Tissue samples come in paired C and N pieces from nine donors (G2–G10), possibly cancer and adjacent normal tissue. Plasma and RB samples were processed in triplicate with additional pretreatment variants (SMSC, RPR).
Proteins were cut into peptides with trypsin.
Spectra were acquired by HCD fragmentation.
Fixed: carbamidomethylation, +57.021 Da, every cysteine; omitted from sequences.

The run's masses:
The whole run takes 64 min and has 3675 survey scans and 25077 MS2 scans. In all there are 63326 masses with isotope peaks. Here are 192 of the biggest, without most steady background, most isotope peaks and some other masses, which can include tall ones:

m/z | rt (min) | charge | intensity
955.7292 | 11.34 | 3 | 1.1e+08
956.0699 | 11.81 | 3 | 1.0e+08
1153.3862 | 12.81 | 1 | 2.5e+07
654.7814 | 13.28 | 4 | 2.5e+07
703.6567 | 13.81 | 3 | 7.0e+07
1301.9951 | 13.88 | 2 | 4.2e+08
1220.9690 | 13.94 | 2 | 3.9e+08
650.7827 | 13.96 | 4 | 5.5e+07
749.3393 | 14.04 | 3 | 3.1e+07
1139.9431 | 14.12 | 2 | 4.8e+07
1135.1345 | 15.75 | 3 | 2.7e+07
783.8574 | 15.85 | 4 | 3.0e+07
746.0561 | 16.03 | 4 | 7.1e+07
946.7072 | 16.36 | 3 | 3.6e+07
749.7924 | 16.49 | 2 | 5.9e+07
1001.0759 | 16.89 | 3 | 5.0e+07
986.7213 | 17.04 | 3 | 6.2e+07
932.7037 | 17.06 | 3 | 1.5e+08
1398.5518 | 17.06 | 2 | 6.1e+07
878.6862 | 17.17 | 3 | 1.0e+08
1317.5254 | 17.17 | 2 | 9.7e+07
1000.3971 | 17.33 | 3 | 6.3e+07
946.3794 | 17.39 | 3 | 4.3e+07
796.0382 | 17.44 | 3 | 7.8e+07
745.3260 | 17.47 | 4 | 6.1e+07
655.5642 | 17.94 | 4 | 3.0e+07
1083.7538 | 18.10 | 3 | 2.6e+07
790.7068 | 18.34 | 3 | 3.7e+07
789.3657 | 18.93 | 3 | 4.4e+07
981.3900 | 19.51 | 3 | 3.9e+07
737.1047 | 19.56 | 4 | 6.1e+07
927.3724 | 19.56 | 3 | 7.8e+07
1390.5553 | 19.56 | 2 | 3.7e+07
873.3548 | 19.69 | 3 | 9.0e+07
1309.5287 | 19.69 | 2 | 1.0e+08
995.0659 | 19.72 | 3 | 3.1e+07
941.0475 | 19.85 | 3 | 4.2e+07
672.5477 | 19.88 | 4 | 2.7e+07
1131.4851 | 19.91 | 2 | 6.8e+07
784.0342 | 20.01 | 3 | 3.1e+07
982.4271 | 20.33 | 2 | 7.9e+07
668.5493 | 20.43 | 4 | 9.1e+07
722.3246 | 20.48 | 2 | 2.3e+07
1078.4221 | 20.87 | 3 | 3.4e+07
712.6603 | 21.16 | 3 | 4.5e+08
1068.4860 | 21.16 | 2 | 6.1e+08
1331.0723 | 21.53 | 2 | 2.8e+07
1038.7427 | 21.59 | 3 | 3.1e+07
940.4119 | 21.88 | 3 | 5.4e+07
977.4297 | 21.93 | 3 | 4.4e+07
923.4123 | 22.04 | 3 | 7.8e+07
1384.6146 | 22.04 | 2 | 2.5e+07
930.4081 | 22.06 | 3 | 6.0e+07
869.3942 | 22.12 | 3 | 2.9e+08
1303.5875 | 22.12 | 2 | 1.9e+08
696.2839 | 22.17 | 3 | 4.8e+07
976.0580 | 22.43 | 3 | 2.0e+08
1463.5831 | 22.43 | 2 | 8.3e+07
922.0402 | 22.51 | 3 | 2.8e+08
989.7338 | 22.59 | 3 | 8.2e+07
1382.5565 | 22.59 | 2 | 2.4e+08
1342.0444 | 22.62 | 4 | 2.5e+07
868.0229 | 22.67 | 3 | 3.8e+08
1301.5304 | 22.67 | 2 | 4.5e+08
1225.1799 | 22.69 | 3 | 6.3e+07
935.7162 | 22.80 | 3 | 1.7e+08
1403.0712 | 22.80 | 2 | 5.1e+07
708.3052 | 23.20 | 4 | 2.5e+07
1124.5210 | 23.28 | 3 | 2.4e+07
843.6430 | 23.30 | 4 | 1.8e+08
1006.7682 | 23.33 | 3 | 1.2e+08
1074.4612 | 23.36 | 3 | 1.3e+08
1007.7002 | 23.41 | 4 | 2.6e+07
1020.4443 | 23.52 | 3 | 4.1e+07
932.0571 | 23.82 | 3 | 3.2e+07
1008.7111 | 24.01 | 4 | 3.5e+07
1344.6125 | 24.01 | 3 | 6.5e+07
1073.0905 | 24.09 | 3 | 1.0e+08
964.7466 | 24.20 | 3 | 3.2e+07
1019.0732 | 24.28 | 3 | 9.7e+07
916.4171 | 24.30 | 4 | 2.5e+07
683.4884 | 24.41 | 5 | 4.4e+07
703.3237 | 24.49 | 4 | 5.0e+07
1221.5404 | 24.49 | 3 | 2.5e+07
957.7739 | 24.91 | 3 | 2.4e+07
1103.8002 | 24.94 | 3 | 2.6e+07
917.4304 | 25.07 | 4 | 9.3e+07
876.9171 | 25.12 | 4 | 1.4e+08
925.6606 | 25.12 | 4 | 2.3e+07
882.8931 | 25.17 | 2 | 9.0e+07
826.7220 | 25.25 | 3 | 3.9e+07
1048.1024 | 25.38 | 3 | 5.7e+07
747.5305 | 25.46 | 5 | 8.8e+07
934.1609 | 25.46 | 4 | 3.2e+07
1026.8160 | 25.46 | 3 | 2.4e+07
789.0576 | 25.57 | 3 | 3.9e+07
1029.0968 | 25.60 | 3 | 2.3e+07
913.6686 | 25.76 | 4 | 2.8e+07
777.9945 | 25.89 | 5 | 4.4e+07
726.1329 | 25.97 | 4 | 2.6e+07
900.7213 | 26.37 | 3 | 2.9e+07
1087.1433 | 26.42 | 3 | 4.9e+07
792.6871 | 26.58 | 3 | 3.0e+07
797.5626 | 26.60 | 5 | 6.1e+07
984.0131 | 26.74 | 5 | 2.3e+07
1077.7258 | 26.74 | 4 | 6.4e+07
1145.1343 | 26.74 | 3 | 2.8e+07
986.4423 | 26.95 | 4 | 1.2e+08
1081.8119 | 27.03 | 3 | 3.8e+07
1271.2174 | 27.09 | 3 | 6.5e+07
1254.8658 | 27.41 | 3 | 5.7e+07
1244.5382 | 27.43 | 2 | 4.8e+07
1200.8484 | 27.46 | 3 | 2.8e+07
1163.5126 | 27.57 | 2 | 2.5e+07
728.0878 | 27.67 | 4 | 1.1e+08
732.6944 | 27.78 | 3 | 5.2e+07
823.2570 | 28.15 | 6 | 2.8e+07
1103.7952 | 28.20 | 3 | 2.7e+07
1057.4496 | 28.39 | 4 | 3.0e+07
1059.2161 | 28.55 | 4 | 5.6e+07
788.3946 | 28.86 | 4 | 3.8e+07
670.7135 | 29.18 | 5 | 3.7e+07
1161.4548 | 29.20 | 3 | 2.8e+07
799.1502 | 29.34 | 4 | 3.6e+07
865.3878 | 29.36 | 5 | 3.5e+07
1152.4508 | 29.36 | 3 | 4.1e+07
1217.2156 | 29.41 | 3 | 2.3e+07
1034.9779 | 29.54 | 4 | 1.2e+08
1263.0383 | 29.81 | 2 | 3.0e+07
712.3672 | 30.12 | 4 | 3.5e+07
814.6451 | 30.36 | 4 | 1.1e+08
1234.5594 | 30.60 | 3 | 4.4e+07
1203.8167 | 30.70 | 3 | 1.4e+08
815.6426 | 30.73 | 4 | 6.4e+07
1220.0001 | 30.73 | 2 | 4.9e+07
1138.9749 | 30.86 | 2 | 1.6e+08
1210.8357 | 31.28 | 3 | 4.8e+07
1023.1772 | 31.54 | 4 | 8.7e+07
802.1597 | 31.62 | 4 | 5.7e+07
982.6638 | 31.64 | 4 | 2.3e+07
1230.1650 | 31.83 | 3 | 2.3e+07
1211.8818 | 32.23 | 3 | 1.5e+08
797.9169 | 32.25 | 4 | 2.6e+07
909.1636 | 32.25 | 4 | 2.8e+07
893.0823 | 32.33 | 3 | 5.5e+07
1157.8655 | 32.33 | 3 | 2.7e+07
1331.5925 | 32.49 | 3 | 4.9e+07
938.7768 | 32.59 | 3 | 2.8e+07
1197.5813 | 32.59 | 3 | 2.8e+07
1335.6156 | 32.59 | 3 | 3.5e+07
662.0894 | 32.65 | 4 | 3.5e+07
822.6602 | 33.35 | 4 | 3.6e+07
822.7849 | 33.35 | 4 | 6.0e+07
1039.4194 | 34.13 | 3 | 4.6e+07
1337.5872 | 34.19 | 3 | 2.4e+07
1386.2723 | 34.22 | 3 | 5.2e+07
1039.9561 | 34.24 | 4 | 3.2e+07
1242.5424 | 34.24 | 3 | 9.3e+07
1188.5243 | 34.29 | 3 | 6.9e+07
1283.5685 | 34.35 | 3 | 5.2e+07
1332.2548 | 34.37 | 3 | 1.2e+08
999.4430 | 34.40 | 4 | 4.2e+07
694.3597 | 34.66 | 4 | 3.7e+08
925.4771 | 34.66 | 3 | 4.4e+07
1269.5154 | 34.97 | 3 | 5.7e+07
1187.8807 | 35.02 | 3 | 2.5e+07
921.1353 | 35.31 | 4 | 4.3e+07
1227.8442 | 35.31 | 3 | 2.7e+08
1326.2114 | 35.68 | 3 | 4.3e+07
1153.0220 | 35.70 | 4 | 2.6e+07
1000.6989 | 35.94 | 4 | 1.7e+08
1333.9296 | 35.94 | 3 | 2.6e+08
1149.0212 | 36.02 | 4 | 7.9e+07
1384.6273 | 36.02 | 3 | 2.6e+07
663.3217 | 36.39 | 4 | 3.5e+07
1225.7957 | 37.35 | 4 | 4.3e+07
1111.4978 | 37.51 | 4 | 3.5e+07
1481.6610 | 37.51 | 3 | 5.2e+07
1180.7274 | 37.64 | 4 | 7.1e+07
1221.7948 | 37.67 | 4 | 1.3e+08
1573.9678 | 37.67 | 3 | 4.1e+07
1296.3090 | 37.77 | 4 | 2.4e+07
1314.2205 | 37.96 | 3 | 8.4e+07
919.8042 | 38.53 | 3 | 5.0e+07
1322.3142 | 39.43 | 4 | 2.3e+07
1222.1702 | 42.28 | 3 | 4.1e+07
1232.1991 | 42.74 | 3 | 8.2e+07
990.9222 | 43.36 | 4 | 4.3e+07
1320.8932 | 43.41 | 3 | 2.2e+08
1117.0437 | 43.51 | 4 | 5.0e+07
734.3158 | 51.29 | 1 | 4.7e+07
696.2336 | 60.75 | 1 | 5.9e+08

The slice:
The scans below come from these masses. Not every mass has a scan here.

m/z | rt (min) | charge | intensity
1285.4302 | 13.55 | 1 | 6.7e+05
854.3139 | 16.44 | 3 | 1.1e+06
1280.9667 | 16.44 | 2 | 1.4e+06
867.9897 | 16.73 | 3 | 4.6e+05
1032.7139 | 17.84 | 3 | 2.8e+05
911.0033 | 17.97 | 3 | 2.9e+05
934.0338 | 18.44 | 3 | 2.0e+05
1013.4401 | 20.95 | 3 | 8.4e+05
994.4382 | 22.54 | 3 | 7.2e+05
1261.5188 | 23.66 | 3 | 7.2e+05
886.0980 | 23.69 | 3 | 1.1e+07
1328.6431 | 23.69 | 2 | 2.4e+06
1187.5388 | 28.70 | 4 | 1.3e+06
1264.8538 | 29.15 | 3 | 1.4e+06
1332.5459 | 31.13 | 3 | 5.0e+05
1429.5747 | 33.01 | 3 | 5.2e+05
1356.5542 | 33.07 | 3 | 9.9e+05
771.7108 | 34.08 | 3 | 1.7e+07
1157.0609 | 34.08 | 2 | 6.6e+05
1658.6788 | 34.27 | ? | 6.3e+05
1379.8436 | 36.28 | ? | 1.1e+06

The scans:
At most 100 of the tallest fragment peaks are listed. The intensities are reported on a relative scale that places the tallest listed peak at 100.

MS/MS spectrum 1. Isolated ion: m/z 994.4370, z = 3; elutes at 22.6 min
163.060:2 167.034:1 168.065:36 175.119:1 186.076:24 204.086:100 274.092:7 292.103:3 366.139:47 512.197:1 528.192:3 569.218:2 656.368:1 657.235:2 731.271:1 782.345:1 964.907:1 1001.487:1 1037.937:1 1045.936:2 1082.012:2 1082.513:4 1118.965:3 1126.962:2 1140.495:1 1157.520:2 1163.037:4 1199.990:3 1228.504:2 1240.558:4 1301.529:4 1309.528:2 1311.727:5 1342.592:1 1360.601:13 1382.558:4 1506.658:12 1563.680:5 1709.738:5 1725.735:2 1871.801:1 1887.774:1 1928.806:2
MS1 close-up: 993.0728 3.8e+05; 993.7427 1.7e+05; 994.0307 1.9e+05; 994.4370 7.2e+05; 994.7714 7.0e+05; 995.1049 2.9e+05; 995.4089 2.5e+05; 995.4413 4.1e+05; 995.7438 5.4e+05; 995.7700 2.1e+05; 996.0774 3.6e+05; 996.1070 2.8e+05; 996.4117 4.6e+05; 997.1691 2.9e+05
Plausible peptides: no reliable match

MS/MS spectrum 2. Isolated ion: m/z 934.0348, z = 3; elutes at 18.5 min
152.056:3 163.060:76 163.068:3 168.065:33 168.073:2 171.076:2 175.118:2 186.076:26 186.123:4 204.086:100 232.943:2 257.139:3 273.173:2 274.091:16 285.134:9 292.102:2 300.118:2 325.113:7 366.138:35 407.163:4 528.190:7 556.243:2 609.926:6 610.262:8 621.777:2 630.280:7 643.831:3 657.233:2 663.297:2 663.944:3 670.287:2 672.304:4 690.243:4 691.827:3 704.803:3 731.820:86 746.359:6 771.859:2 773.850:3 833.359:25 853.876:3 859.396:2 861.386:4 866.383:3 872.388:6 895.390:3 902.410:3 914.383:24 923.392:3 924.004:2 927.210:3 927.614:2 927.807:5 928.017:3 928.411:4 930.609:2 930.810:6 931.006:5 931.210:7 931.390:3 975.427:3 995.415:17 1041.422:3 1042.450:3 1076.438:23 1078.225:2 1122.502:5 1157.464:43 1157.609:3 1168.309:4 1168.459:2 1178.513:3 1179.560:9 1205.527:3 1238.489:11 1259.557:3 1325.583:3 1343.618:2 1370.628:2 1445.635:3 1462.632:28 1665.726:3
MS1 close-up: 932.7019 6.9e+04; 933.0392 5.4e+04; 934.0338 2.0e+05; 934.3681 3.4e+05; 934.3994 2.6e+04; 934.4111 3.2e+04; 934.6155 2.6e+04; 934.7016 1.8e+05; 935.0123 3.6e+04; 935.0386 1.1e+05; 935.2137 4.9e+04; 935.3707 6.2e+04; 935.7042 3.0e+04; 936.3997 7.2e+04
Plausible peptides:
1. HFNDSGACVPR, glycosylated (about 1541 Da of glycan, composition uncertain) - strong, 90%
Peak identities: {"168.065": "ox HexNAc-2H2O", "175.118": "y(1)", "186.076": "ox HexNAc-H2O", "186.123": "y(3)^2", "204.086": "ox HexNAc", "257.139": "a(2)", "285.134": "b(2)", "366.138": "ox HexHexNAc", "528.190": "ox Hex2HexNAc", "609.926": "Y3^3", "610.262": "Y3^3 13C", "630.280": "Y0^2", "663.944": "Y4^3", "731.820": "Y1^2", "746.359": "y(7)", "833.359": "Y2^2", "861.386": "y(8)", "914.383": "Y3^2", "975.427": "y(9)", "995.415": "Y4^2", "1076.438": "Y5^2", "1122.502": "y(10)", "1259.557": "Y0", "1462.632": "Y1", "1665.726": "Y2"}

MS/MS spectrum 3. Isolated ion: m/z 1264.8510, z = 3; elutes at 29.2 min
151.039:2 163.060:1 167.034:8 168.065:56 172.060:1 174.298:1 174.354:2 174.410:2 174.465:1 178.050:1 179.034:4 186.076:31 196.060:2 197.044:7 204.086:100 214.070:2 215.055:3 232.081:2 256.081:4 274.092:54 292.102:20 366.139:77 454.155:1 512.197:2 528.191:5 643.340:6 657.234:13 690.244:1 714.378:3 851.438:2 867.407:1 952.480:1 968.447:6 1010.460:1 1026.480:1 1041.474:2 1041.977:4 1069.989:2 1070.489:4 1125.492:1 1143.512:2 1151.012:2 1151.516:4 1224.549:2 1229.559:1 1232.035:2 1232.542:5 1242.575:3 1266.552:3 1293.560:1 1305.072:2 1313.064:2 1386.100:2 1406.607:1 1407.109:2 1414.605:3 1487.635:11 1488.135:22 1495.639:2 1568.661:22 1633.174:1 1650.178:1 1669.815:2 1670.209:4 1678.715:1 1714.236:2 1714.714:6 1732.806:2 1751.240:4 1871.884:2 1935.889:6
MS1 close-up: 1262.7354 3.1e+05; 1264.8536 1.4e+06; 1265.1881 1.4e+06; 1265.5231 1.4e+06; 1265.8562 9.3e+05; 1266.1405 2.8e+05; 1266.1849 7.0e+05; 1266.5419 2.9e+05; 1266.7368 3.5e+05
Plausible peptides:
1. SFM[+15.9949]VN[+2059.7349]WTHAPGNVEK - strong, 90%
Peak identities: {"168.065": "ox HexNAc-2H2O", "186.076": "ox HexNAc-H2O", "204.086": "ox HexNAc", "274.092": "ox NeuAc-H2O", "292.102": "ox NeuAc", "366.139": "ox HexHexNAc", "512.197": "ox HexHexNAcFuc", "528.191": "ox Hex2HexNAc", "643.340": "y(6)", "657.234": "ox HexHexNAcNeuAc", "714.378": "y(7)", "851.438": "y(8)", "952.480": "y(9)", "968.447": "Y1^2", "1026.480": "b(9)-CH4SO", "1041.474": "Y1+Fuc^2", "1041.977": "Y1+Fuc^2 13C", "1069.989": "Y2^2", "1070.489": "Y2^2 13C", "1151.012": "Y3^2", "1151.516": "Y3^2 13C", "1232.035": "Y4^2", "1232.542": "Y4^2 13C", "1313.064": "Y5^2", "1732.806": "Y0", "1935.889": "Y1"}

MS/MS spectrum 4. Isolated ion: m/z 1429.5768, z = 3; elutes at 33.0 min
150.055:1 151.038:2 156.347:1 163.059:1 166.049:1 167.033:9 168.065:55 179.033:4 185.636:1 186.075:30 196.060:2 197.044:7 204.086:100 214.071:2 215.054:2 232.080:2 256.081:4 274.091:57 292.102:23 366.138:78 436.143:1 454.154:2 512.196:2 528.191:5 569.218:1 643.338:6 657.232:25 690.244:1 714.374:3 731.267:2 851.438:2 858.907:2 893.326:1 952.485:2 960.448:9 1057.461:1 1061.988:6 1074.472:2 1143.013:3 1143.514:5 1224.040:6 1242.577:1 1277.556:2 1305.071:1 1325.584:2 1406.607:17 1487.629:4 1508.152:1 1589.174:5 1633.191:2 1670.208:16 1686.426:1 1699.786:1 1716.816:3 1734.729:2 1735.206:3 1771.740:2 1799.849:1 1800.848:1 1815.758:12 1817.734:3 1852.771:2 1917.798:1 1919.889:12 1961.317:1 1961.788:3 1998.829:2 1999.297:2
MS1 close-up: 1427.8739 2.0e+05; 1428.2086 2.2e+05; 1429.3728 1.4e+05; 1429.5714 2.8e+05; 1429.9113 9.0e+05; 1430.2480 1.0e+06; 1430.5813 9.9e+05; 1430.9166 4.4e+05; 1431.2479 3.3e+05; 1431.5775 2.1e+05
Plausible peptides:
1. SFMVNWTHAPGNVEK carrying about 2570 Da of N-glycan of unsettled composition - strong, 90%
Peak identities: {"168.065": "ox HexNAc-2H2O", "186.075": "ox HexNAc-H2O", "204.086": "ox HexNAc", "274.091": "ox NeuAc-H2O", "292.102": "ox NeuAc", "366.138": "ox HexHexNAc", "528.191": "ox Hex2HexNAc", "643.338": "y(6)", "657.232": "ox HexHexNAcNeuAc", "714.374": "y(7)", "851.438": "y(8)", "858.907": "Y0^2", "952.485": "y(9)", "960.448": "Y1^2", "1057.461": "b(9)-NH3", "1061.988": "Y2^2", "1074.472": "b(9)", "1143.013": "Y3^2", "1143.514": "Y3^2 13C", "1224.040": "Y4^2", "1305.071": "Y5^2", "1325.584": "b(12)-NH3", "1716.816": "Y0", "1919.889": "Y1"}

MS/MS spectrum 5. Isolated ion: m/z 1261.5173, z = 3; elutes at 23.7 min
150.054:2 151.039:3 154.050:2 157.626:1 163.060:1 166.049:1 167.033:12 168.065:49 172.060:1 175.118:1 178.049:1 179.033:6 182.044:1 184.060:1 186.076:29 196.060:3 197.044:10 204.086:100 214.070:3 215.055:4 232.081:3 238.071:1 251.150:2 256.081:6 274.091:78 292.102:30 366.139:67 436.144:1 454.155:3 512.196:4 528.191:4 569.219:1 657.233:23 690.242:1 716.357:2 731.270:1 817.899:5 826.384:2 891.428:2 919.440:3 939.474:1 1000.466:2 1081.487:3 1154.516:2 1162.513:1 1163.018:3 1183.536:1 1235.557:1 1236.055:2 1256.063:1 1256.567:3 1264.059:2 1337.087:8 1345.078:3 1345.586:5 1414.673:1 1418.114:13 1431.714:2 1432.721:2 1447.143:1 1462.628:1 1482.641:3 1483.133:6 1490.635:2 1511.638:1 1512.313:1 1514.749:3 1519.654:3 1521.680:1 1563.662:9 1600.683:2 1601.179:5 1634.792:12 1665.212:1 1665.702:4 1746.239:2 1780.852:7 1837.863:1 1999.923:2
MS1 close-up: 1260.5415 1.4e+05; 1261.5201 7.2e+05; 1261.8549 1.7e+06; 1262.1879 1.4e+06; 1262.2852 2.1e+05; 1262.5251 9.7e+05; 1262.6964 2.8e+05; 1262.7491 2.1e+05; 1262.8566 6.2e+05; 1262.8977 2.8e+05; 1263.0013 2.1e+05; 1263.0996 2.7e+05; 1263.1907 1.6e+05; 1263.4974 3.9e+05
Plausible peptides:
1. IHQN[+2350.8304]ITYQVCR - strong, 90%
Peak identities: {"168.065": "ox HexNAc-2H2O", "175.118": "y(1)", "186.076": "ox HexNAc-H2O", "204.086": "ox HexNAc", "251.150": "b(2)", "274.091": "ox NeuAc-H2O", "292.102": "ox NeuAc", "366.139": "ox HexHexNAc", "512.196": "ox HexHexNAcFuc", "528.191": "ox Hex2HexNAc", "657.233": "ox HexHexNAcNeuAc", "716.357": "Y0^2", "817.899": "Y1^2", "826.384": "y(6)", "919.440": "Y2^2", "939.474": "y(7)", "1000.466": "Y3^2", "1081.487": "Y4^2", "1162.513": "Y5^2", "1163.018": "Y5^2 13C", "1431.714": "Y0", "1432.721": "Y0 13C", "1634.792": "Y1", "1780.852": "Y1+Fuc", "1837.863": "Y2", "1999.923": "Y3"}

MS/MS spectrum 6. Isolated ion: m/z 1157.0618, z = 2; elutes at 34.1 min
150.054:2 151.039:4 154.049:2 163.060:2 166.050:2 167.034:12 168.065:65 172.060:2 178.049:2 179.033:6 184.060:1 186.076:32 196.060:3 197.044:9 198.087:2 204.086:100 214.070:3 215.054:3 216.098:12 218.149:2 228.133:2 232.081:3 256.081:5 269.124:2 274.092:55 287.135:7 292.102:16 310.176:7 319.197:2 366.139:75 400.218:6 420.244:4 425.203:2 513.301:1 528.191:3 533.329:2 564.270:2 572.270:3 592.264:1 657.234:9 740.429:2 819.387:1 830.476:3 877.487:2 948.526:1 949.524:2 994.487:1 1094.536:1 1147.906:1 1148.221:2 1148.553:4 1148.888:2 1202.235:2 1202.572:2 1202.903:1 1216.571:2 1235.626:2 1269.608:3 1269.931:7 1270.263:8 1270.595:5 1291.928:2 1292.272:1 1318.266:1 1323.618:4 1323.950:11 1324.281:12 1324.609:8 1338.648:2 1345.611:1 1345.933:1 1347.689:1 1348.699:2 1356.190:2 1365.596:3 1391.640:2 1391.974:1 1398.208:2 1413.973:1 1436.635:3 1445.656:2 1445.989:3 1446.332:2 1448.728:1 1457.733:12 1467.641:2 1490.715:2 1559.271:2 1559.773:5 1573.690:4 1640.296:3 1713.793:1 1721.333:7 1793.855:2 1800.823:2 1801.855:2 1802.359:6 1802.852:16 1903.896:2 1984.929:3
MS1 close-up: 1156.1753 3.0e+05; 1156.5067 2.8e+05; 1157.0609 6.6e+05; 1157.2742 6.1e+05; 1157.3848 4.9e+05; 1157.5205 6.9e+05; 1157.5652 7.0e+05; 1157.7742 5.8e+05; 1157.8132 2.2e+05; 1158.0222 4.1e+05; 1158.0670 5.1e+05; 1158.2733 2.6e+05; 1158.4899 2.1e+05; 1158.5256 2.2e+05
Plausible peptides:
1. NTAIINIHAGSCSSTTIFDYK - strong, 90%
Peak identities: {"198.087": "b(2)-H2O", "216.098": "b(2)", "269.124": "b(3)-H2O", "287.135": "b(3)", "310.176": "y(2)", "400.218": "b(4)", "425.203": "y(3)", "513.301": "b(5)", "572.270": "y(4)", "740.429": "b(7)", "877.487": "b(8)", "948.526": "b(9)", "949.524": "b(9) 13C", "1148.553": "precursor-NH3^2", "1365.596": "y(12)", "1436.635": "y(13)", "1573.690": "y(14)", "1800.823": "y(16)"}

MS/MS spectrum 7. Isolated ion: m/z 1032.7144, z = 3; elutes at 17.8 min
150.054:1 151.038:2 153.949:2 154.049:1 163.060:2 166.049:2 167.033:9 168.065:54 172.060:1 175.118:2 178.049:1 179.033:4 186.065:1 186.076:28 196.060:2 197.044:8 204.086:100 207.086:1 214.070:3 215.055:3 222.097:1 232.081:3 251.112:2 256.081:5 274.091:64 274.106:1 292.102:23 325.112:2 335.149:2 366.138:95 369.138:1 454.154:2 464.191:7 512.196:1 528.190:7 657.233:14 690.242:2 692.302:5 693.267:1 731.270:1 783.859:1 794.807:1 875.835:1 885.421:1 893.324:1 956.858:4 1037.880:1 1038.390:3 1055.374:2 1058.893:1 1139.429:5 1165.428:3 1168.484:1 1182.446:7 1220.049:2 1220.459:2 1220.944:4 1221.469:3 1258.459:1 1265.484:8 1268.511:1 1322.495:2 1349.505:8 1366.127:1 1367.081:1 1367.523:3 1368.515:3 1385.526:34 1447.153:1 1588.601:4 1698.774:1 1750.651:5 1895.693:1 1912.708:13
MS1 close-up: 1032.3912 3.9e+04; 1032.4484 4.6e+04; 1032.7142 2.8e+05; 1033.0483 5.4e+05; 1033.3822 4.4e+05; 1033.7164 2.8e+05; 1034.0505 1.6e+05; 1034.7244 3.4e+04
Plausible peptides:
1. NCTDIDECR, glycosylated (about 1914 Da of glycan, composition uncertain) - strong, 90%
Peak identities: {"168.065": "ox HexNAc-2H2O", "175.118": "y(1)", "186.076": "ox HexNAc-H2O", "204.086": "ox HexNAc", "274.091": "ox NeuAc-H2O", "292.102": "ox NeuAc", "335.149": "y(2)", "366.138": "ox HexHexNAc", "464.191": "y(3)", "528.190": "ox Hex2HexNAc", "657.233": "ox HexHexNAcNeuAc", "692.302": "y(5)", "693.267": "Y1^2", "794.807": "Y2^2", "875.835": "Y3^2", "956.858": "Y4^2", "1037.880": "Y5^2", "1038.390": "Y5^2 13C", "1182.446": "Y0", "1385.526": "Y1", "1588.601": "Y2", "1750.651": "Y3", "1912.708": "Y4"}

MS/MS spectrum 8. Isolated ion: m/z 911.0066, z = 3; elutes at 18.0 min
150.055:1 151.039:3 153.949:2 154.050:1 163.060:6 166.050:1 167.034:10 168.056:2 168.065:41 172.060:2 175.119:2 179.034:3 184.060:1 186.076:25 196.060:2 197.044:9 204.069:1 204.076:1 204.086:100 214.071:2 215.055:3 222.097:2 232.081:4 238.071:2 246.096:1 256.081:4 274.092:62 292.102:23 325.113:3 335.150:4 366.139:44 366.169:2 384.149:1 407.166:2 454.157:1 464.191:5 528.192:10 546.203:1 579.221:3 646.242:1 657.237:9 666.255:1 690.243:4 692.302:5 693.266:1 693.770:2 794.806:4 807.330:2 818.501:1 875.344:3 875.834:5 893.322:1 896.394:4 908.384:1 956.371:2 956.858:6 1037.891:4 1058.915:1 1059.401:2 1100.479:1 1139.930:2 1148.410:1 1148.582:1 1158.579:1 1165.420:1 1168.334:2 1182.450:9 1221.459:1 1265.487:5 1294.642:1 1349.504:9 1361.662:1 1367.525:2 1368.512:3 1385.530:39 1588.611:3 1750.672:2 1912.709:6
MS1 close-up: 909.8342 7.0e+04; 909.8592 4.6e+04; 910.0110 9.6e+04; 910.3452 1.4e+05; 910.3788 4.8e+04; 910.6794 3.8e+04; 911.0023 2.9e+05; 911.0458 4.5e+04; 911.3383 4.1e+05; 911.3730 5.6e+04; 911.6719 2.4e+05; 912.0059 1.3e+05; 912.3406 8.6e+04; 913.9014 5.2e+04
Plausible peptides:
1. N[+1548.5448]CTDIDECR - strong, 90%
Peak identities: {"168.065": "ox HexNAc-2H2O", "175.119": "y(1)", "186.076": "ox HexNAc-H2O", "204.086": "ox HexNAc", "274.092": "ox NeuAc-H2O", "292.102": "ox NeuAc", "335.150": "y(2)", "366.139": "ox HexHexNAc", "464.191": "y(3)", "528.192": "ox Hex2HexNAc", "579.221": "y(4)", "657.237": "ox HexHexNAcNeuAc", "692.302": "y(5)", "693.266": "Y1^2", "794.806": "Y2^2", "807.330": "y(6)", "875.834": "Y3^2", "908.384": "y(7)", "956.858": "Y4^2", "1037.891": "Y5^2", "1182.450": "Y0", "1385.530": "Y1", "1588.611": "Y2", "1750.672": "Y3", "1912.709": "Y4"}

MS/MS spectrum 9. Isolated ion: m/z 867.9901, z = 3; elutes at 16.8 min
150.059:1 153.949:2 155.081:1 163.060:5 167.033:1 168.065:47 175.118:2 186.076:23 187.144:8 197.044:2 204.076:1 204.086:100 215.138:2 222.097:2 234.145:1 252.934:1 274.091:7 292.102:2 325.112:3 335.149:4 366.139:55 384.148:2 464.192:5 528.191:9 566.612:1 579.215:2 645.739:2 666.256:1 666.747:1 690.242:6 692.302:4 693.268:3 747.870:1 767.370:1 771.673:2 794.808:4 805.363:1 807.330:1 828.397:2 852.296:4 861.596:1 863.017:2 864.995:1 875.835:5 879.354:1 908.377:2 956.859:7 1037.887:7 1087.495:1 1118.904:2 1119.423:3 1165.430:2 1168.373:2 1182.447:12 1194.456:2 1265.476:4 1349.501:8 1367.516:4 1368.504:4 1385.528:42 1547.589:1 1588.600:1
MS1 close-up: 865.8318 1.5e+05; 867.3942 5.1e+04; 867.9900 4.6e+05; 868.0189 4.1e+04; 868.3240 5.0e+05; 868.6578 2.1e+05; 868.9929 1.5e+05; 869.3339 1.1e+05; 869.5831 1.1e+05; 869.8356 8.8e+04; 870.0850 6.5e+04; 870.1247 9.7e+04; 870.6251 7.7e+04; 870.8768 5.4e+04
Plausible peptides:
1. NCTDIDECR with an N-glycan of about 1420 Da, composition not settled - strong, 90%
Peak identities: {"168.065": "ox HexNAc-2H2O", "175.118": "y(1)", "186.076": "ox HexNAc-H2O", "204.086": "ox HexNAc", "335.149": "y(2)", "366.139": "ox HexHexNAc", "464.192": "y(3)", "528.191": "ox Hex2HexNAc", "579.215": "y(4)", "692.302": "y(5)", "693.268": "Y1^2", "794.808": "Y2^2", "807.330": "y(6)", "875.835": "Y3^2", "908.377": "y(7)", "956.859": "Y4^2", "1037.887": "Y5^2", "1182.447": "Y0", "1385.528": "Y1", "1588.600": "Y2"}

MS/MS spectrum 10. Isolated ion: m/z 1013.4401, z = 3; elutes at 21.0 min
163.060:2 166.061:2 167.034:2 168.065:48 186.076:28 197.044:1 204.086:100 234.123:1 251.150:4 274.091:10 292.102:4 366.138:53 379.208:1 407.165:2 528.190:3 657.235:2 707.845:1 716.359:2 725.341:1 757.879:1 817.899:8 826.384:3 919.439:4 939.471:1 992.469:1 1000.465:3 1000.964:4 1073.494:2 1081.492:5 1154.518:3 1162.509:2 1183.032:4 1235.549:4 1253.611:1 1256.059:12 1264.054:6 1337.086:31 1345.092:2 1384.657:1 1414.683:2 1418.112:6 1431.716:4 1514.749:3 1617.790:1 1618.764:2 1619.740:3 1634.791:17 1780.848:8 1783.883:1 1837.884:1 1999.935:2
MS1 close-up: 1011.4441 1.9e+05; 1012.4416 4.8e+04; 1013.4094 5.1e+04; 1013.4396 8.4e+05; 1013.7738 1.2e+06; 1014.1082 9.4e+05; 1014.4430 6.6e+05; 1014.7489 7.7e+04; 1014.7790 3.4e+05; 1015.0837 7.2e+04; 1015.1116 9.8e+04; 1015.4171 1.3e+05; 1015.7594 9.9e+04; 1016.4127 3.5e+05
Plausible peptides:
1. IHQNITYQVCR with an N-glycan of about 1607 Da, composition not settled - strong, 90%
Peak identities: {"168.065": "ox HexNAc-2H2O", "186.076": "ox HexNAc-H2O", "204.086": "ox HexNAc", "251.150": "b(2)", "366.138": "ox HexHexNAc", "379.208": "b(3)", "528.190": "ox Hex2HexNAc", "716.359": "Y0^2", "725.341": "y(5)", "817.899": "Y1^2", "826.384": "y(6)", "919.439": "Y2^2", "939.471": "y(7)", "992.469": "Y2+Fuc^2", "1000.465": "Y3^2", "1000.964": "Y3^2 13C", "1081.492": "Y4^2", "1162.509": "Y5^2", "1431.716": "Y0", "1634.791": "Y1", "1780.848": "Y1+Fuc", "1837.884": "Y2", "1999.935": "Y3"}

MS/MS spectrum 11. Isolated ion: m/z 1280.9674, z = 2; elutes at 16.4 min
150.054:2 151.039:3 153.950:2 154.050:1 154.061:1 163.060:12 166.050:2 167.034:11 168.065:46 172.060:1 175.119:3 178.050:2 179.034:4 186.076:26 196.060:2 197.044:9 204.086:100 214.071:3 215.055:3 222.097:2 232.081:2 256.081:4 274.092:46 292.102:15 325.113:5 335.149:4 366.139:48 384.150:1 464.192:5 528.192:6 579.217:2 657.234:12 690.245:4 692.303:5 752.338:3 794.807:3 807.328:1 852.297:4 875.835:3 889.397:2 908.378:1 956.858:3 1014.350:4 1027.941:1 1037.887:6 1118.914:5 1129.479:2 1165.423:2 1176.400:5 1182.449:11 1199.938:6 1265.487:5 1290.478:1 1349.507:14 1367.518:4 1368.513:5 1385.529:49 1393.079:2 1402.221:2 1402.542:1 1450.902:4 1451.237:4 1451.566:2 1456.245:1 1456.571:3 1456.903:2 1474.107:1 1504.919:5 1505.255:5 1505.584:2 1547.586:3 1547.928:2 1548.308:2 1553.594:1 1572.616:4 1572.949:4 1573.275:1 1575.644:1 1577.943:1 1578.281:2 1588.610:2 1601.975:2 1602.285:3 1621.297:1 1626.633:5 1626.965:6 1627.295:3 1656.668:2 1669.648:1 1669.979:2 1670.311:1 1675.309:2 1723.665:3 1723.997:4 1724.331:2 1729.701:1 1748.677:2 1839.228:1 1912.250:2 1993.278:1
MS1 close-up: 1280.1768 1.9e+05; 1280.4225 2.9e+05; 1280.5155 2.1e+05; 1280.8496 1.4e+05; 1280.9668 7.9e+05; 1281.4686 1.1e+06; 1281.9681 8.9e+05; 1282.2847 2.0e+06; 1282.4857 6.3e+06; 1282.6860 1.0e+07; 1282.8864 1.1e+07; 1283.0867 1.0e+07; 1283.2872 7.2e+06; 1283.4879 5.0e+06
Plausible peptides:
1. NCTDIDECR, glycosylated (about 1378 Da of glycan, composition uncertain) - strong, 90%
Peak identities: {"168.065": "ox HexNAc-2H2O", "175.119": "y(1)", "186.076": "ox HexNAc-H2O", "204.086": "ox HexNAc", "335.149": "y(2)", "366.139": "ox HexHexNAc", "464.192": "y(3)", "528.192": "ox Hex2HexNAc", "579.217": "y(4)", "692.303": "y(5)", "794.807": "Y2^2", "807.328": "y(6)", "875.835": "Y3^2", "908.378": "y(7)", "956.858": "Y4^2", "1037.887": "Y5^2", "1182.449": "Y0", "1385.529": "Y1", "1588.610": "Y2"}

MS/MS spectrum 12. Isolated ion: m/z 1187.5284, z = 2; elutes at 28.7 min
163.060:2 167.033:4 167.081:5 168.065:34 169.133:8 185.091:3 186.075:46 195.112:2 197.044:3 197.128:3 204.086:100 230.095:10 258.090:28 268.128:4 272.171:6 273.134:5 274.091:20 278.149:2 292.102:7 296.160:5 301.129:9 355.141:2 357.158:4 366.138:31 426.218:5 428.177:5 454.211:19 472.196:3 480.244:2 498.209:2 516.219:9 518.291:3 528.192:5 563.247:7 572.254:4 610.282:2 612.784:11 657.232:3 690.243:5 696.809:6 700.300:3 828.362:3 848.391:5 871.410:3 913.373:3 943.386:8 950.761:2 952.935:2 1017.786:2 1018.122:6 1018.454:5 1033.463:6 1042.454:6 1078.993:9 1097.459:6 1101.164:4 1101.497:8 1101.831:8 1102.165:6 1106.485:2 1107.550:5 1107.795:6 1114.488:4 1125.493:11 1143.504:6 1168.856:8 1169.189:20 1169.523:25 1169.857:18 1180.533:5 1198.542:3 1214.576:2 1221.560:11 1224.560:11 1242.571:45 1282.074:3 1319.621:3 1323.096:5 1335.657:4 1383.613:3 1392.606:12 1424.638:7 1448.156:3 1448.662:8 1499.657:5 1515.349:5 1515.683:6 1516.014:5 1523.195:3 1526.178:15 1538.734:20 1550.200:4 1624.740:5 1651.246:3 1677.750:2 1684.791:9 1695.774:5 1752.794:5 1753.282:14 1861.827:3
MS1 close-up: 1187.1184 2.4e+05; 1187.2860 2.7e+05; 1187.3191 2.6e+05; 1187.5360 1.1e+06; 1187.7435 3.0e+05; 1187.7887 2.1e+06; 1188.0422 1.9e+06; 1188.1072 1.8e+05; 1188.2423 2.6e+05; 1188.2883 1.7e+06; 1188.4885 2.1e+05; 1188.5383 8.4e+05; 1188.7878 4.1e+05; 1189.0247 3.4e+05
Plausible peptides:
1. HYTNPSQDVTVPCPVPST[+79.9663]PPT - moderate, 75%
2. HYTNPSQDVTVPCPVPS[+79.9663]TPPT - very weak, 25%
Same sequence; the site is what is uncertain.
Peak identities (top candidate): {"273.134": "a(2)", "296.160": "y(3)-H2O", "301.129": "b(2)", "355.141": "int(PCP)", "357.158": "int(VPC)", "428.177": "int(PSQD)", "454.211": "int(VPCP)", "498.209": "b(4)-H2O", "516.219": "b(4)", "563.247": "b(10)-H2O^2", "572.254": "b(10)^2", "612.784": "b(11)-H2O^2", "700.300": "b(6)", "828.362": "b(7)", "848.391": "b(15)^2", "943.386": "b(8)", "1042.454": "b(9)", "1125.493": "b(10)-H2O", "1143.504": "b(10)", "1214.576": "a(11)", "1224.560": "b(11)-H2O", "1242.571": "b(11)", "1499.657": "b(13)", "1677.750": "b(15)-H2O", "1695.774": "b(15)"}

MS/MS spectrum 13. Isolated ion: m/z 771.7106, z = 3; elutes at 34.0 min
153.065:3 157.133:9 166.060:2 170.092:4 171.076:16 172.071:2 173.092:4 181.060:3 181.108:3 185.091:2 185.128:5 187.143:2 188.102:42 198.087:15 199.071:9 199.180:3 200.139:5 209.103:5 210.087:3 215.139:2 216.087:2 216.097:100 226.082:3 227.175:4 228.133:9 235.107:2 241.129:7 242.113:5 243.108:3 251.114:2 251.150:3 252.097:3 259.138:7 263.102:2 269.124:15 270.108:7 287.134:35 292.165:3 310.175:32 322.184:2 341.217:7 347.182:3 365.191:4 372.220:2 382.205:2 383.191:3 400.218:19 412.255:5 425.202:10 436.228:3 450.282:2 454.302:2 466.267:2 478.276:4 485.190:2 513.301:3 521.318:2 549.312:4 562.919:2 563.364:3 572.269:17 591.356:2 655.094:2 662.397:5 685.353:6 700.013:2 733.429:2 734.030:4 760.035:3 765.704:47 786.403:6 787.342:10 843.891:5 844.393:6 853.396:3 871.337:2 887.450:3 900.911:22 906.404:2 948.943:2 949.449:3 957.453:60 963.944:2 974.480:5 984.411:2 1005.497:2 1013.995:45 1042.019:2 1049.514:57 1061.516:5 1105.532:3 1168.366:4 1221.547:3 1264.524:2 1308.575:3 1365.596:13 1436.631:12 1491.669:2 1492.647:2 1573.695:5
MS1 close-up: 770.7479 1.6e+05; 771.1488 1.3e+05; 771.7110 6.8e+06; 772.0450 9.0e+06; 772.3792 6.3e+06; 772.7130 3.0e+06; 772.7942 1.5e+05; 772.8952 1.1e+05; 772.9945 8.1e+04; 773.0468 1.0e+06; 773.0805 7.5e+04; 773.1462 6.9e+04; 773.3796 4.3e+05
The same neutral mass as scan 6, in a different charge state and at about the same time. The peaks in common include scan 6's b(4), b(5), y(2), y(3), y(4), y(12), y(13) and y(14).
Plausible peptides:
1. NTAIINIHAGSCSSTTIFDYK - very strong, 99%
Peak identities: {"157.133": "int(AI-CO)", "173.092": "int(TA)", "181.108": "int(HA-CO)", "185.128": "int(AI)", "187.143": "int(TI-CO)", "188.102": "a(2)", "198.087": "b(2)-H2O", "199.071": "b(2)-NH3", "199.180": "int(II-CO)", "200.139": "int(IN-CO)", "209.103": "int(HA)", "215.139": "int(TI)", "216.097": "b(2)", "227.175": "int(II)", "228.133": "int(IN)", "235.107": "int(FD-CO)", "251.150": "int(IH)", "259.138": "a(3)", "263.102": "int(FD)", "269.124": "b(3)-H2O", "270.108": "b(3)-NH3", "287.134": "b(3)", "292.165": "y(2)-H2O", "310.175": "y(2)", "322.184": "int(IHA)", "341.217": "int(IIN)", "365.191": "int(NIH)", "372.220": "a(4)", "382.205": "b(4)-H2O", "383.191": "b(4)-NH3", "400.218": "b(4)", "412.255": "int(AIIN)", "425.202": "y(3)", "436.228": "int(NIHA)", "454.302": "int(IINI)", "478.276": "int(INIH)", "513.301": "b(5)", "572.269": "y(4)", "685.353": "y(5)", "700.013": "y(19)^3", "765.704": "precursor-H2O^3", "786.403": "y(6)", "787.342": "y(14)^2", "843.891": "y(15)^2", "844.393": "y(15)^2 13C", "887.450": "y(7)", "900.911": "y(16)^2", "948.943": "y(17)-NH3^2", "949.449": "y(17)-NH3^2 13C", "957.453": "y(17)^2", "974.480": "y(8)", "1013.995": "y(18)^2", "1049.514": "y(19)^2", "1061.516": "y(9)", "1221.547": "y(10)", "1308.575": "y(11)", "1365.596": "y(12)", "1436.631": "y(13)", "1573.695": "y(14)"}

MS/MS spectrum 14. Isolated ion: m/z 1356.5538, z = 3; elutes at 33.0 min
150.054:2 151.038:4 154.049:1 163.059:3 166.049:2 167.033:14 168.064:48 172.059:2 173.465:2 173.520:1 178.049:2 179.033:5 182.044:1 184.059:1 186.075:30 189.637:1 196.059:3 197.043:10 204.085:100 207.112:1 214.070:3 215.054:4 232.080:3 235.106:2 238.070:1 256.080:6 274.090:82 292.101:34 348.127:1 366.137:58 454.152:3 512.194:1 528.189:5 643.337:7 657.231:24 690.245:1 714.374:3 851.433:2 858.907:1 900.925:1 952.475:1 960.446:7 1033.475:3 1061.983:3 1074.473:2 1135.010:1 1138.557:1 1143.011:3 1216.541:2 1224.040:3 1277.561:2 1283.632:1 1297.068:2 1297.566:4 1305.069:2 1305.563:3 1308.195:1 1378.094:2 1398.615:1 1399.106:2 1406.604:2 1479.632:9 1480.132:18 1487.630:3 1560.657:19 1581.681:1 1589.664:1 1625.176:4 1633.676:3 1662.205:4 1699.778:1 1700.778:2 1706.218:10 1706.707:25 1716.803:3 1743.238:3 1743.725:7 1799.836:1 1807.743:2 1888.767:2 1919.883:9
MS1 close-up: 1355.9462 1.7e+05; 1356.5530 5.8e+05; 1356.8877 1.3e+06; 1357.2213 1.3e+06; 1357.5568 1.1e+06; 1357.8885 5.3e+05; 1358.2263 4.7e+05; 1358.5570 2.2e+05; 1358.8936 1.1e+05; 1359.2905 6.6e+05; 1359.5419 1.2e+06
Plausible peptides:
1. SFMVN[+2350.8304]WTHAPGNVEK - strong, 90%
Peak identities: {"168.064": "ox HexNAc-2H2O", "186.075": "ox HexNAc-H2O", "204.085": "ox HexNAc", "207.112": "a(2)", "235.106": "b(2)", "274.090": "ox NeuAc-H2O", "292.101": "ox NeuAc", "366.137": "ox HexHexNAc", "512.194": "ox HexHexNAcFuc", "528.189": "ox Hex2HexNAc", "643.337": "y(6)", "657.231": "ox HexHexNAcNeuAc", "714.374": "y(7)", "851.433": "y(8)", "858.907": "Y0^2", "952.475": "y(9)", "960.446": "Y1^2", "1033.475": "Y1+Fuc^2", "1061.983": "Y2^2", "1074.473": "b(9)", "1135.010": "Y2+Fuc^2", "1138.557": "y(10)", "1143.011": "Y3^2", "1224.040": "Y4^2", "1305.069": "Y5^2", "1305.563": "Y5^2 13C", "1716.803": "Y0", "1919.883": "Y1"}

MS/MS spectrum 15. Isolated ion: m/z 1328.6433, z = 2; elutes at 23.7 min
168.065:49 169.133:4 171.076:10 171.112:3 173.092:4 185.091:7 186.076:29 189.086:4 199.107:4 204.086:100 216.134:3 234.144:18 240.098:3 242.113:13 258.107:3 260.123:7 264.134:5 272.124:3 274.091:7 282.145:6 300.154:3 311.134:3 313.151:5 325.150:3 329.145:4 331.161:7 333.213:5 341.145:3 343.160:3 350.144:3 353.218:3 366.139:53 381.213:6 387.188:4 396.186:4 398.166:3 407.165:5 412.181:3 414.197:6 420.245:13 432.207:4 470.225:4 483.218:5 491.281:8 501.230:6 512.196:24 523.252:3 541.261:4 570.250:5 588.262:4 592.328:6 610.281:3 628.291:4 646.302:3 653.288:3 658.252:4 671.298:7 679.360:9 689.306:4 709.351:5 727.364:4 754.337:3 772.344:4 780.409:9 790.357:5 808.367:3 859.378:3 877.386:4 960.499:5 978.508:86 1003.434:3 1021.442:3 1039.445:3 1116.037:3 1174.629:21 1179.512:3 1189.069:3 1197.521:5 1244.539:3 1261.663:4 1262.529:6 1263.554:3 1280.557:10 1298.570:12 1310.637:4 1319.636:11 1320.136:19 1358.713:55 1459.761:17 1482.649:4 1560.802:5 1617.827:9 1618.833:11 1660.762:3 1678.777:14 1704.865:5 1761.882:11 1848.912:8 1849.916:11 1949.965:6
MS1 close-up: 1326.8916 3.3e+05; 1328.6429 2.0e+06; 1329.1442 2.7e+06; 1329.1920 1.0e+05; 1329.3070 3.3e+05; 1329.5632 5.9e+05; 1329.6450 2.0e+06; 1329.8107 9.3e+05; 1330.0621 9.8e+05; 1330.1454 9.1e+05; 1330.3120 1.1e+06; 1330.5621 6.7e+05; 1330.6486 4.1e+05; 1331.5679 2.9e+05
Plausible peptides:
1. TSAATSSTTSGSGTTPSPVPTTSTASVSK - very strong, 99%
Peak identities: {"171.076": "b(2)-H2O", "171.112": "int(TP-CO)", "173.092": "int(AT)", "185.091": "int(PS)", "189.086": "b(2)", "199.107": "int(TP)", "216.134": "y(2)-H2O", "234.144": "y(2)", "242.113": "b(3)-H2O", "260.123": "b(3)", "264.134": "int(PSP-H2O)", "282.145": "int(PSP)", "300.154": "int(TTP)", "313.151": "b(4)-H2O", "331.161": "b(4)", "333.213": "y(3)", "381.213": "int(PSPV)", "387.188": "int(TTPS)", "414.197": "b(5)-H2O", "420.245": "y(4)", "432.207": "b(5)", "491.281": "y(5)", "501.230": "b(6)-H2O", "588.262": "b(7)-H2O", "592.328": "y(6)", "679.360": "y(7)", "689.306": "b(8)-H2O", "780.409": "y(8)", "790.357": "b(9)-H2O", "808.367": "b(9)", "877.386": "b(10)-H2O", "960.499": "y(10)-H2O", "978.508": "y(10)", "1021.442": "b(12)-H2O", "1039.445": "b(12)", "1174.629": "y(12)", "1179.512": "b(14)-H2O", "1197.521": "b(14)", "1261.663": "y(13)", "1280.557": "b(15)-H2O", "1298.570": "b(15)", "1319.636": "precursor-H2O^2", "1320.136": "precursor-NH3^2", "1358.713": "y(14)", "1459.761": "y(15)", "1482.649": "b(17)", "1560.802": "y(16)", "1617.827": "y(17)", "1618.833": "y(17) 13C", "1660.762": "b(19)-H2O", "1678.777": "b(19)", "1704.865": "y(18)", "1761.882": "y(19)", "1848.912": "y(20)", "1849.916": "y(20) 13C", "1949.965": "y(21)"}

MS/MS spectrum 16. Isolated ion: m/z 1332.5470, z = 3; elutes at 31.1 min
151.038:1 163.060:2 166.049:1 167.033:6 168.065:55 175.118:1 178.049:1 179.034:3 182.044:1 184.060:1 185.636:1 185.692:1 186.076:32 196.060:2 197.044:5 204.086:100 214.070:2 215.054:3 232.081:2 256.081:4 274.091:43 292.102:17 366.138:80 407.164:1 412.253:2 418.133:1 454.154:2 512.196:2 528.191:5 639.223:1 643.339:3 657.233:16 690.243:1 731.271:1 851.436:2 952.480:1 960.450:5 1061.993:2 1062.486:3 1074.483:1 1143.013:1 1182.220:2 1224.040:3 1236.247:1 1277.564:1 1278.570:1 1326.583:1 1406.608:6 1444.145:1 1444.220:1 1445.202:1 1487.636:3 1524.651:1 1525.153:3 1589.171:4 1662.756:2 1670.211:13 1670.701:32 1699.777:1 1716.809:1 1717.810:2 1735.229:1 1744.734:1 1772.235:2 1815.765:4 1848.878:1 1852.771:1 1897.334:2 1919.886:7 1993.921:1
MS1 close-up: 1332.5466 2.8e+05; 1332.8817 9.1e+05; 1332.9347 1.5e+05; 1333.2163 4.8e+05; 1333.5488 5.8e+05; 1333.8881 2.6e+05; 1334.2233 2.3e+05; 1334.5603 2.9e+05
Plausible peptides:
1. SFMVNWTHAPGNVEK plus an N-glycan near 2279 Da; its composition is open - strong, 90%
Peak identities: {"168.065": "ox HexNAc-2H2O", "186.076": "ox HexNAc-H2O", "204.086": "ox HexNAc", "274.091": "ox NeuAc-H2O", "292.102": "ox NeuAc", "366.138": "ox HexHexNAc", "528.191": "ox Hex2HexNAc", "643.339": "y(6)", "657.233": "ox HexHexNAcNeuAc", "851.436": "y(8)", "952.480": "y(9)", "960.450": "Y1^2", "1061.993": "Y2^2", "1062.486": "Y2^2 13C", "1074.483": "b(9)", "1143.013": "Y3^2", "1224.040": "Y4^2", "1716.809": "Y0", "1717.810": "Y0 13C", "1919.886": "Y1"}

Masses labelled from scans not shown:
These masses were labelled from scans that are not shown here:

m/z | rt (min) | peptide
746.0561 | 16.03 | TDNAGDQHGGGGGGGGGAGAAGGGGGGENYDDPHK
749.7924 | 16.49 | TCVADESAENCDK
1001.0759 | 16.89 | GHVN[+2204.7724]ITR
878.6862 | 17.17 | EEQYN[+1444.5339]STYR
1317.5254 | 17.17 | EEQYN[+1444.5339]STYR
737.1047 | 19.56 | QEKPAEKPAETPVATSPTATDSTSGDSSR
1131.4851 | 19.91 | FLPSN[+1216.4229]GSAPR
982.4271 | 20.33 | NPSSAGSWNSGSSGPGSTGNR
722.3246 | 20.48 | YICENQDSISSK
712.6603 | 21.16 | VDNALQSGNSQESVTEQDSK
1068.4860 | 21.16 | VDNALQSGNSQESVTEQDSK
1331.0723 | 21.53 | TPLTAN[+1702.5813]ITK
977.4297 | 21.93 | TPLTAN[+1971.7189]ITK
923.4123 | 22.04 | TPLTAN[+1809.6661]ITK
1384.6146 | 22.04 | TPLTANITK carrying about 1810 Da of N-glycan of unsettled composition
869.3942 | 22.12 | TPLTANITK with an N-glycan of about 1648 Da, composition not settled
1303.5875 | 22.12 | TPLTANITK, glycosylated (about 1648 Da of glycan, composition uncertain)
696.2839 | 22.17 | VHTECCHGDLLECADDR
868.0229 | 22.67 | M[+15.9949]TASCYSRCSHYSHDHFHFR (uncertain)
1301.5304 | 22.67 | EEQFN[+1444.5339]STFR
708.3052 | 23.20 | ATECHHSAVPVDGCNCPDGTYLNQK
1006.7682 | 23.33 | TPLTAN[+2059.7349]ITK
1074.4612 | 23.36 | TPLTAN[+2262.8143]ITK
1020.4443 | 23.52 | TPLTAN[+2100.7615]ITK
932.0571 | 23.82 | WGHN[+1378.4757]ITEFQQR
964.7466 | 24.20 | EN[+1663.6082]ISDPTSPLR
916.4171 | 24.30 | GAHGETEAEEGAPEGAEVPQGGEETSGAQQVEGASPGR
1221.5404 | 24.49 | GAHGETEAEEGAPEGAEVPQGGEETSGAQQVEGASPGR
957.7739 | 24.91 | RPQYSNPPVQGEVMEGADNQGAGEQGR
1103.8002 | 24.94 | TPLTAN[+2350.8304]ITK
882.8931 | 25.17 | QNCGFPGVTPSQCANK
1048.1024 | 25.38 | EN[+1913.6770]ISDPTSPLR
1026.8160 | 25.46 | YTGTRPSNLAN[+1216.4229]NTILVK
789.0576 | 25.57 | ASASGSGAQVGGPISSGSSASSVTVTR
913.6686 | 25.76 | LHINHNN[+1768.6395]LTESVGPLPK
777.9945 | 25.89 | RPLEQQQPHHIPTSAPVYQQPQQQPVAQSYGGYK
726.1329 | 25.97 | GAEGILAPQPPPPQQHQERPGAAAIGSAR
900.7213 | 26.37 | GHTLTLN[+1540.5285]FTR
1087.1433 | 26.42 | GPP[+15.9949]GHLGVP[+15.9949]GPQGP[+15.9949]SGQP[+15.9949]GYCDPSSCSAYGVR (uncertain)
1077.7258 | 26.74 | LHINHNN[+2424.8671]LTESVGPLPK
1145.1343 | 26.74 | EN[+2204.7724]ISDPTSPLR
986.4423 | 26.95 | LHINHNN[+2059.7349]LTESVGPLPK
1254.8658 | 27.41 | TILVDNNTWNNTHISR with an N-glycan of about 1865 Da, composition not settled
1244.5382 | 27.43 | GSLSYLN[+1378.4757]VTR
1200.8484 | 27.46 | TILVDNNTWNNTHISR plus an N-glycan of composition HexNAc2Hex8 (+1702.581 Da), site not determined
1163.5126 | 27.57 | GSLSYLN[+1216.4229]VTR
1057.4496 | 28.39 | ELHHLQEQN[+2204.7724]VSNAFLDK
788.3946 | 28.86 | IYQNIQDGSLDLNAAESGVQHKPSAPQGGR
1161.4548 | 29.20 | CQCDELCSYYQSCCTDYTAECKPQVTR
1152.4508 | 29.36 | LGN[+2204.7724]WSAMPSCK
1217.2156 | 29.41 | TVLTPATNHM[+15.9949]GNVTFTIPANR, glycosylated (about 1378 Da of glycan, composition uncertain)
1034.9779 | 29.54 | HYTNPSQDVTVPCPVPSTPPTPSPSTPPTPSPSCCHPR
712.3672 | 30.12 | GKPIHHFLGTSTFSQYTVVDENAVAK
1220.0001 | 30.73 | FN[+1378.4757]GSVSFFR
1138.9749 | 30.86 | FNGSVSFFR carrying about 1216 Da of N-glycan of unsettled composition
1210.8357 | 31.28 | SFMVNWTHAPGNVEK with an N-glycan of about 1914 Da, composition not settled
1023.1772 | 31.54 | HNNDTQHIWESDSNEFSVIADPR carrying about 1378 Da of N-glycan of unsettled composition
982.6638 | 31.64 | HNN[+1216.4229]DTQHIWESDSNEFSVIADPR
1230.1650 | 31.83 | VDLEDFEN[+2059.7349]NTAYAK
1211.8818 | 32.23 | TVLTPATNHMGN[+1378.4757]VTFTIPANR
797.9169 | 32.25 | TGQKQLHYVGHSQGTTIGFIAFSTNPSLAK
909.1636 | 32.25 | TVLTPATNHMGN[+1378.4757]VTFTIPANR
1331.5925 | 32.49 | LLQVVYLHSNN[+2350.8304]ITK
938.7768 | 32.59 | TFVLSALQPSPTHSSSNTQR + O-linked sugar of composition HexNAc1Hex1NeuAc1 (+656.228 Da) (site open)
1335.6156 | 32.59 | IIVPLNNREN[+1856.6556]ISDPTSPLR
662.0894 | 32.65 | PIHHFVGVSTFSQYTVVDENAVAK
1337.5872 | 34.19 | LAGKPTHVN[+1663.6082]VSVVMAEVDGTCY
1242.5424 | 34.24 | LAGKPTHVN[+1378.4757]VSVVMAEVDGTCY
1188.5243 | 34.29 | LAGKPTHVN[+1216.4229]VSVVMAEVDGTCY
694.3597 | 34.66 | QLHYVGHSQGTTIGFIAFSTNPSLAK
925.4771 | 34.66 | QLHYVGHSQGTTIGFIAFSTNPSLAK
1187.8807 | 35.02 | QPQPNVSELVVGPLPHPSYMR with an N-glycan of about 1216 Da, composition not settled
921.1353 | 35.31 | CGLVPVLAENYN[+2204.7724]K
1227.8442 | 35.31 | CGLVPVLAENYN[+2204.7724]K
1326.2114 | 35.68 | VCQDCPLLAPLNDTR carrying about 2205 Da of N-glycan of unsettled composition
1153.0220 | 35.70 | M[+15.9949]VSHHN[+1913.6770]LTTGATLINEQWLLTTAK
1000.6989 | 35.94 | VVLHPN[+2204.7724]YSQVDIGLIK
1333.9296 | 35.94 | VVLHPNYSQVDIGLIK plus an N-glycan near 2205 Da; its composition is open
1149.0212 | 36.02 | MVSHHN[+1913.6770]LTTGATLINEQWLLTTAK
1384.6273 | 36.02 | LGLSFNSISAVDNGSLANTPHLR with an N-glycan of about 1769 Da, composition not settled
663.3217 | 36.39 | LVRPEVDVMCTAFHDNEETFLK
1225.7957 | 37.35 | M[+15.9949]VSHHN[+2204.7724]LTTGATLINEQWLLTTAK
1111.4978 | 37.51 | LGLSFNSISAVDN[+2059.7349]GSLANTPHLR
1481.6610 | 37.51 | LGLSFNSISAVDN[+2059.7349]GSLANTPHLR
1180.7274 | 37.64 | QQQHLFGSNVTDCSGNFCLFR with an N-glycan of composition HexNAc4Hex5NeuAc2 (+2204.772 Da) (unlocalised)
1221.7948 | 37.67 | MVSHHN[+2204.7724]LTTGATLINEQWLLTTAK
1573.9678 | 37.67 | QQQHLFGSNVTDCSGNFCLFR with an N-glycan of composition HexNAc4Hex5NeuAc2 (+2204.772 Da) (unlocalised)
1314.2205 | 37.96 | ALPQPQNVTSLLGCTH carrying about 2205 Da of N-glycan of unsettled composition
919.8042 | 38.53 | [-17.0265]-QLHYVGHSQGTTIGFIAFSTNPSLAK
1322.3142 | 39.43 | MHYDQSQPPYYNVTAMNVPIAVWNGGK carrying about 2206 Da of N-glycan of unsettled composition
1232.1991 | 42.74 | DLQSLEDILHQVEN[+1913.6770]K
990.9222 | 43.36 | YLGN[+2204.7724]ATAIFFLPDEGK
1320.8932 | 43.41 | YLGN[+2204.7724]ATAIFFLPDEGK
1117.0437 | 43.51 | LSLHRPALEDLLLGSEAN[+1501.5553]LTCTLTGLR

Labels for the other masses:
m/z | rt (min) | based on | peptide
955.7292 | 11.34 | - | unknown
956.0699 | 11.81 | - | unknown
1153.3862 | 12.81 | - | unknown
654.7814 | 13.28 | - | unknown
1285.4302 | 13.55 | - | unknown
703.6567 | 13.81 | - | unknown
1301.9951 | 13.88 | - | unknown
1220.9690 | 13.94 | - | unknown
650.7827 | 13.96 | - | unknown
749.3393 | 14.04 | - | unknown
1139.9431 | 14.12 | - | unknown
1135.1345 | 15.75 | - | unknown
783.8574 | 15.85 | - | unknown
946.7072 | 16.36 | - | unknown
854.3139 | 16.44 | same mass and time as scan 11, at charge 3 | NCTDIDECR with an N-glycan of about 1378 Da, composition not settled
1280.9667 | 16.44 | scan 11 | NCTDIDECR carrying about 1378 Da of N-glycan of unsettled composition
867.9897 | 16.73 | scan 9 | NCTDIDECR plus an N-glycan near 1420 Da; its composition is open
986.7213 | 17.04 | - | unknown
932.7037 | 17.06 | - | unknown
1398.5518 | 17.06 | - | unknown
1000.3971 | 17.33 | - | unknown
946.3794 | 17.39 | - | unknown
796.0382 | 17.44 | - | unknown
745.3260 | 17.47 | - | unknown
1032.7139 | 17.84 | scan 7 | NCTDIDECR carrying about 1914 Da of N-glycan of unsettled composition
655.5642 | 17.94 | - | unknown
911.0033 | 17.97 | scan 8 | N[+1548.5448]CTDIDECR
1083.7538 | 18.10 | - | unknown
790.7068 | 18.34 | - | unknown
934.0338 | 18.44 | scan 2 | HFNDSGACVPR, glycosylated (about 1541 Da of glycan, composition uncertain)
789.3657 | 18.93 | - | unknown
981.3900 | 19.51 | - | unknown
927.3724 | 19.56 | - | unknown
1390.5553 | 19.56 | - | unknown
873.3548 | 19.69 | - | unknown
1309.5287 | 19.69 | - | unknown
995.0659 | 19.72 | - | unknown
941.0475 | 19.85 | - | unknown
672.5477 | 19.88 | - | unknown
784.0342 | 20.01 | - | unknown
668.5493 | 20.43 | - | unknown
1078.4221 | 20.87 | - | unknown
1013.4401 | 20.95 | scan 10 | IHQNITYQVCR carrying about 1607 Da of N-glycan of unsettled composition
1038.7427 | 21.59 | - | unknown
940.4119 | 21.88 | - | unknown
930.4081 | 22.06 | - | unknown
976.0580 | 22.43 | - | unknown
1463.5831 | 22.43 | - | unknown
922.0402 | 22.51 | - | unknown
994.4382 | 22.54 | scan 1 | unknown
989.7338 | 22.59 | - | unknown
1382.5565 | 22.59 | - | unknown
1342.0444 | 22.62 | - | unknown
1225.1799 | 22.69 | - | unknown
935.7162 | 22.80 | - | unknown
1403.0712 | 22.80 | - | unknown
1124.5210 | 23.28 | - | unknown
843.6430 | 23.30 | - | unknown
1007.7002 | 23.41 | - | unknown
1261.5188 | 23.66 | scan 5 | IHQN[+2350.8304]ITYQVCR
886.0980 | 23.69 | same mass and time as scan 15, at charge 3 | TSAATSSTTSGSGTTPSPVPTTSTASVSK
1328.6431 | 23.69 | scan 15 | TSAATSSTTSGSGTTPSPVPTTSTASVSK
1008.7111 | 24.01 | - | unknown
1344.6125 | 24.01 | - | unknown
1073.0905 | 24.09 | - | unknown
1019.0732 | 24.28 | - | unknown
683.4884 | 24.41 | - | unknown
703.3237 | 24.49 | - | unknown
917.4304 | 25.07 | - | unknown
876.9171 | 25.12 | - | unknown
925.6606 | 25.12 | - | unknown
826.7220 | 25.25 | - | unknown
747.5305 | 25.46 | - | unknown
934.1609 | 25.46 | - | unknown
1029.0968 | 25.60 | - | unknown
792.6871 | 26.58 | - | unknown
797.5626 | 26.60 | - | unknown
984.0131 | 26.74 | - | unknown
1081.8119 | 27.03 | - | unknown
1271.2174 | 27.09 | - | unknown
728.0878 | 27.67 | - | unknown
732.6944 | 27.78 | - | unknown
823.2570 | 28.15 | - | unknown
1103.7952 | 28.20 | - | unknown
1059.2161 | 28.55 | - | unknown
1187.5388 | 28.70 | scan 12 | HYTNPSQDVTVPCPVPST[+79.9663]PPT (site uncertain)
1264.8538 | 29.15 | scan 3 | SFM[+15.9949]VN[+2059.7349]WTHAPGNVEK
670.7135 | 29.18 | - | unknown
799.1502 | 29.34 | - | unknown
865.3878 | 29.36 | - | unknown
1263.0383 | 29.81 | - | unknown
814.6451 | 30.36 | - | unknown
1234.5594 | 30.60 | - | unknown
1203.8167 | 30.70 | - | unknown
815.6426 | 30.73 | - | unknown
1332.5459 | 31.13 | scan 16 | SFMVNWTHAPGNVEK with an N-glycan of about 2279 Da, composition not settled
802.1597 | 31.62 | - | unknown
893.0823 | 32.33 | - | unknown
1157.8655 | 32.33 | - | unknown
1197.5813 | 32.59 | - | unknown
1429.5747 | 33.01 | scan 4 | SFMVNWTHAPGNVEK with an N-glycan of about 2570 Da, composition not settled
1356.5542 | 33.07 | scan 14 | SFMVN[+2350.8304]WTHAPGNVEK
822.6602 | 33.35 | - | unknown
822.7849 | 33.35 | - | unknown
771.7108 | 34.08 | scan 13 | NTAIINIHAGSCSSTTIFDYK
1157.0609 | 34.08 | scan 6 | NTAIINIHAGSCSSTTIFDYK
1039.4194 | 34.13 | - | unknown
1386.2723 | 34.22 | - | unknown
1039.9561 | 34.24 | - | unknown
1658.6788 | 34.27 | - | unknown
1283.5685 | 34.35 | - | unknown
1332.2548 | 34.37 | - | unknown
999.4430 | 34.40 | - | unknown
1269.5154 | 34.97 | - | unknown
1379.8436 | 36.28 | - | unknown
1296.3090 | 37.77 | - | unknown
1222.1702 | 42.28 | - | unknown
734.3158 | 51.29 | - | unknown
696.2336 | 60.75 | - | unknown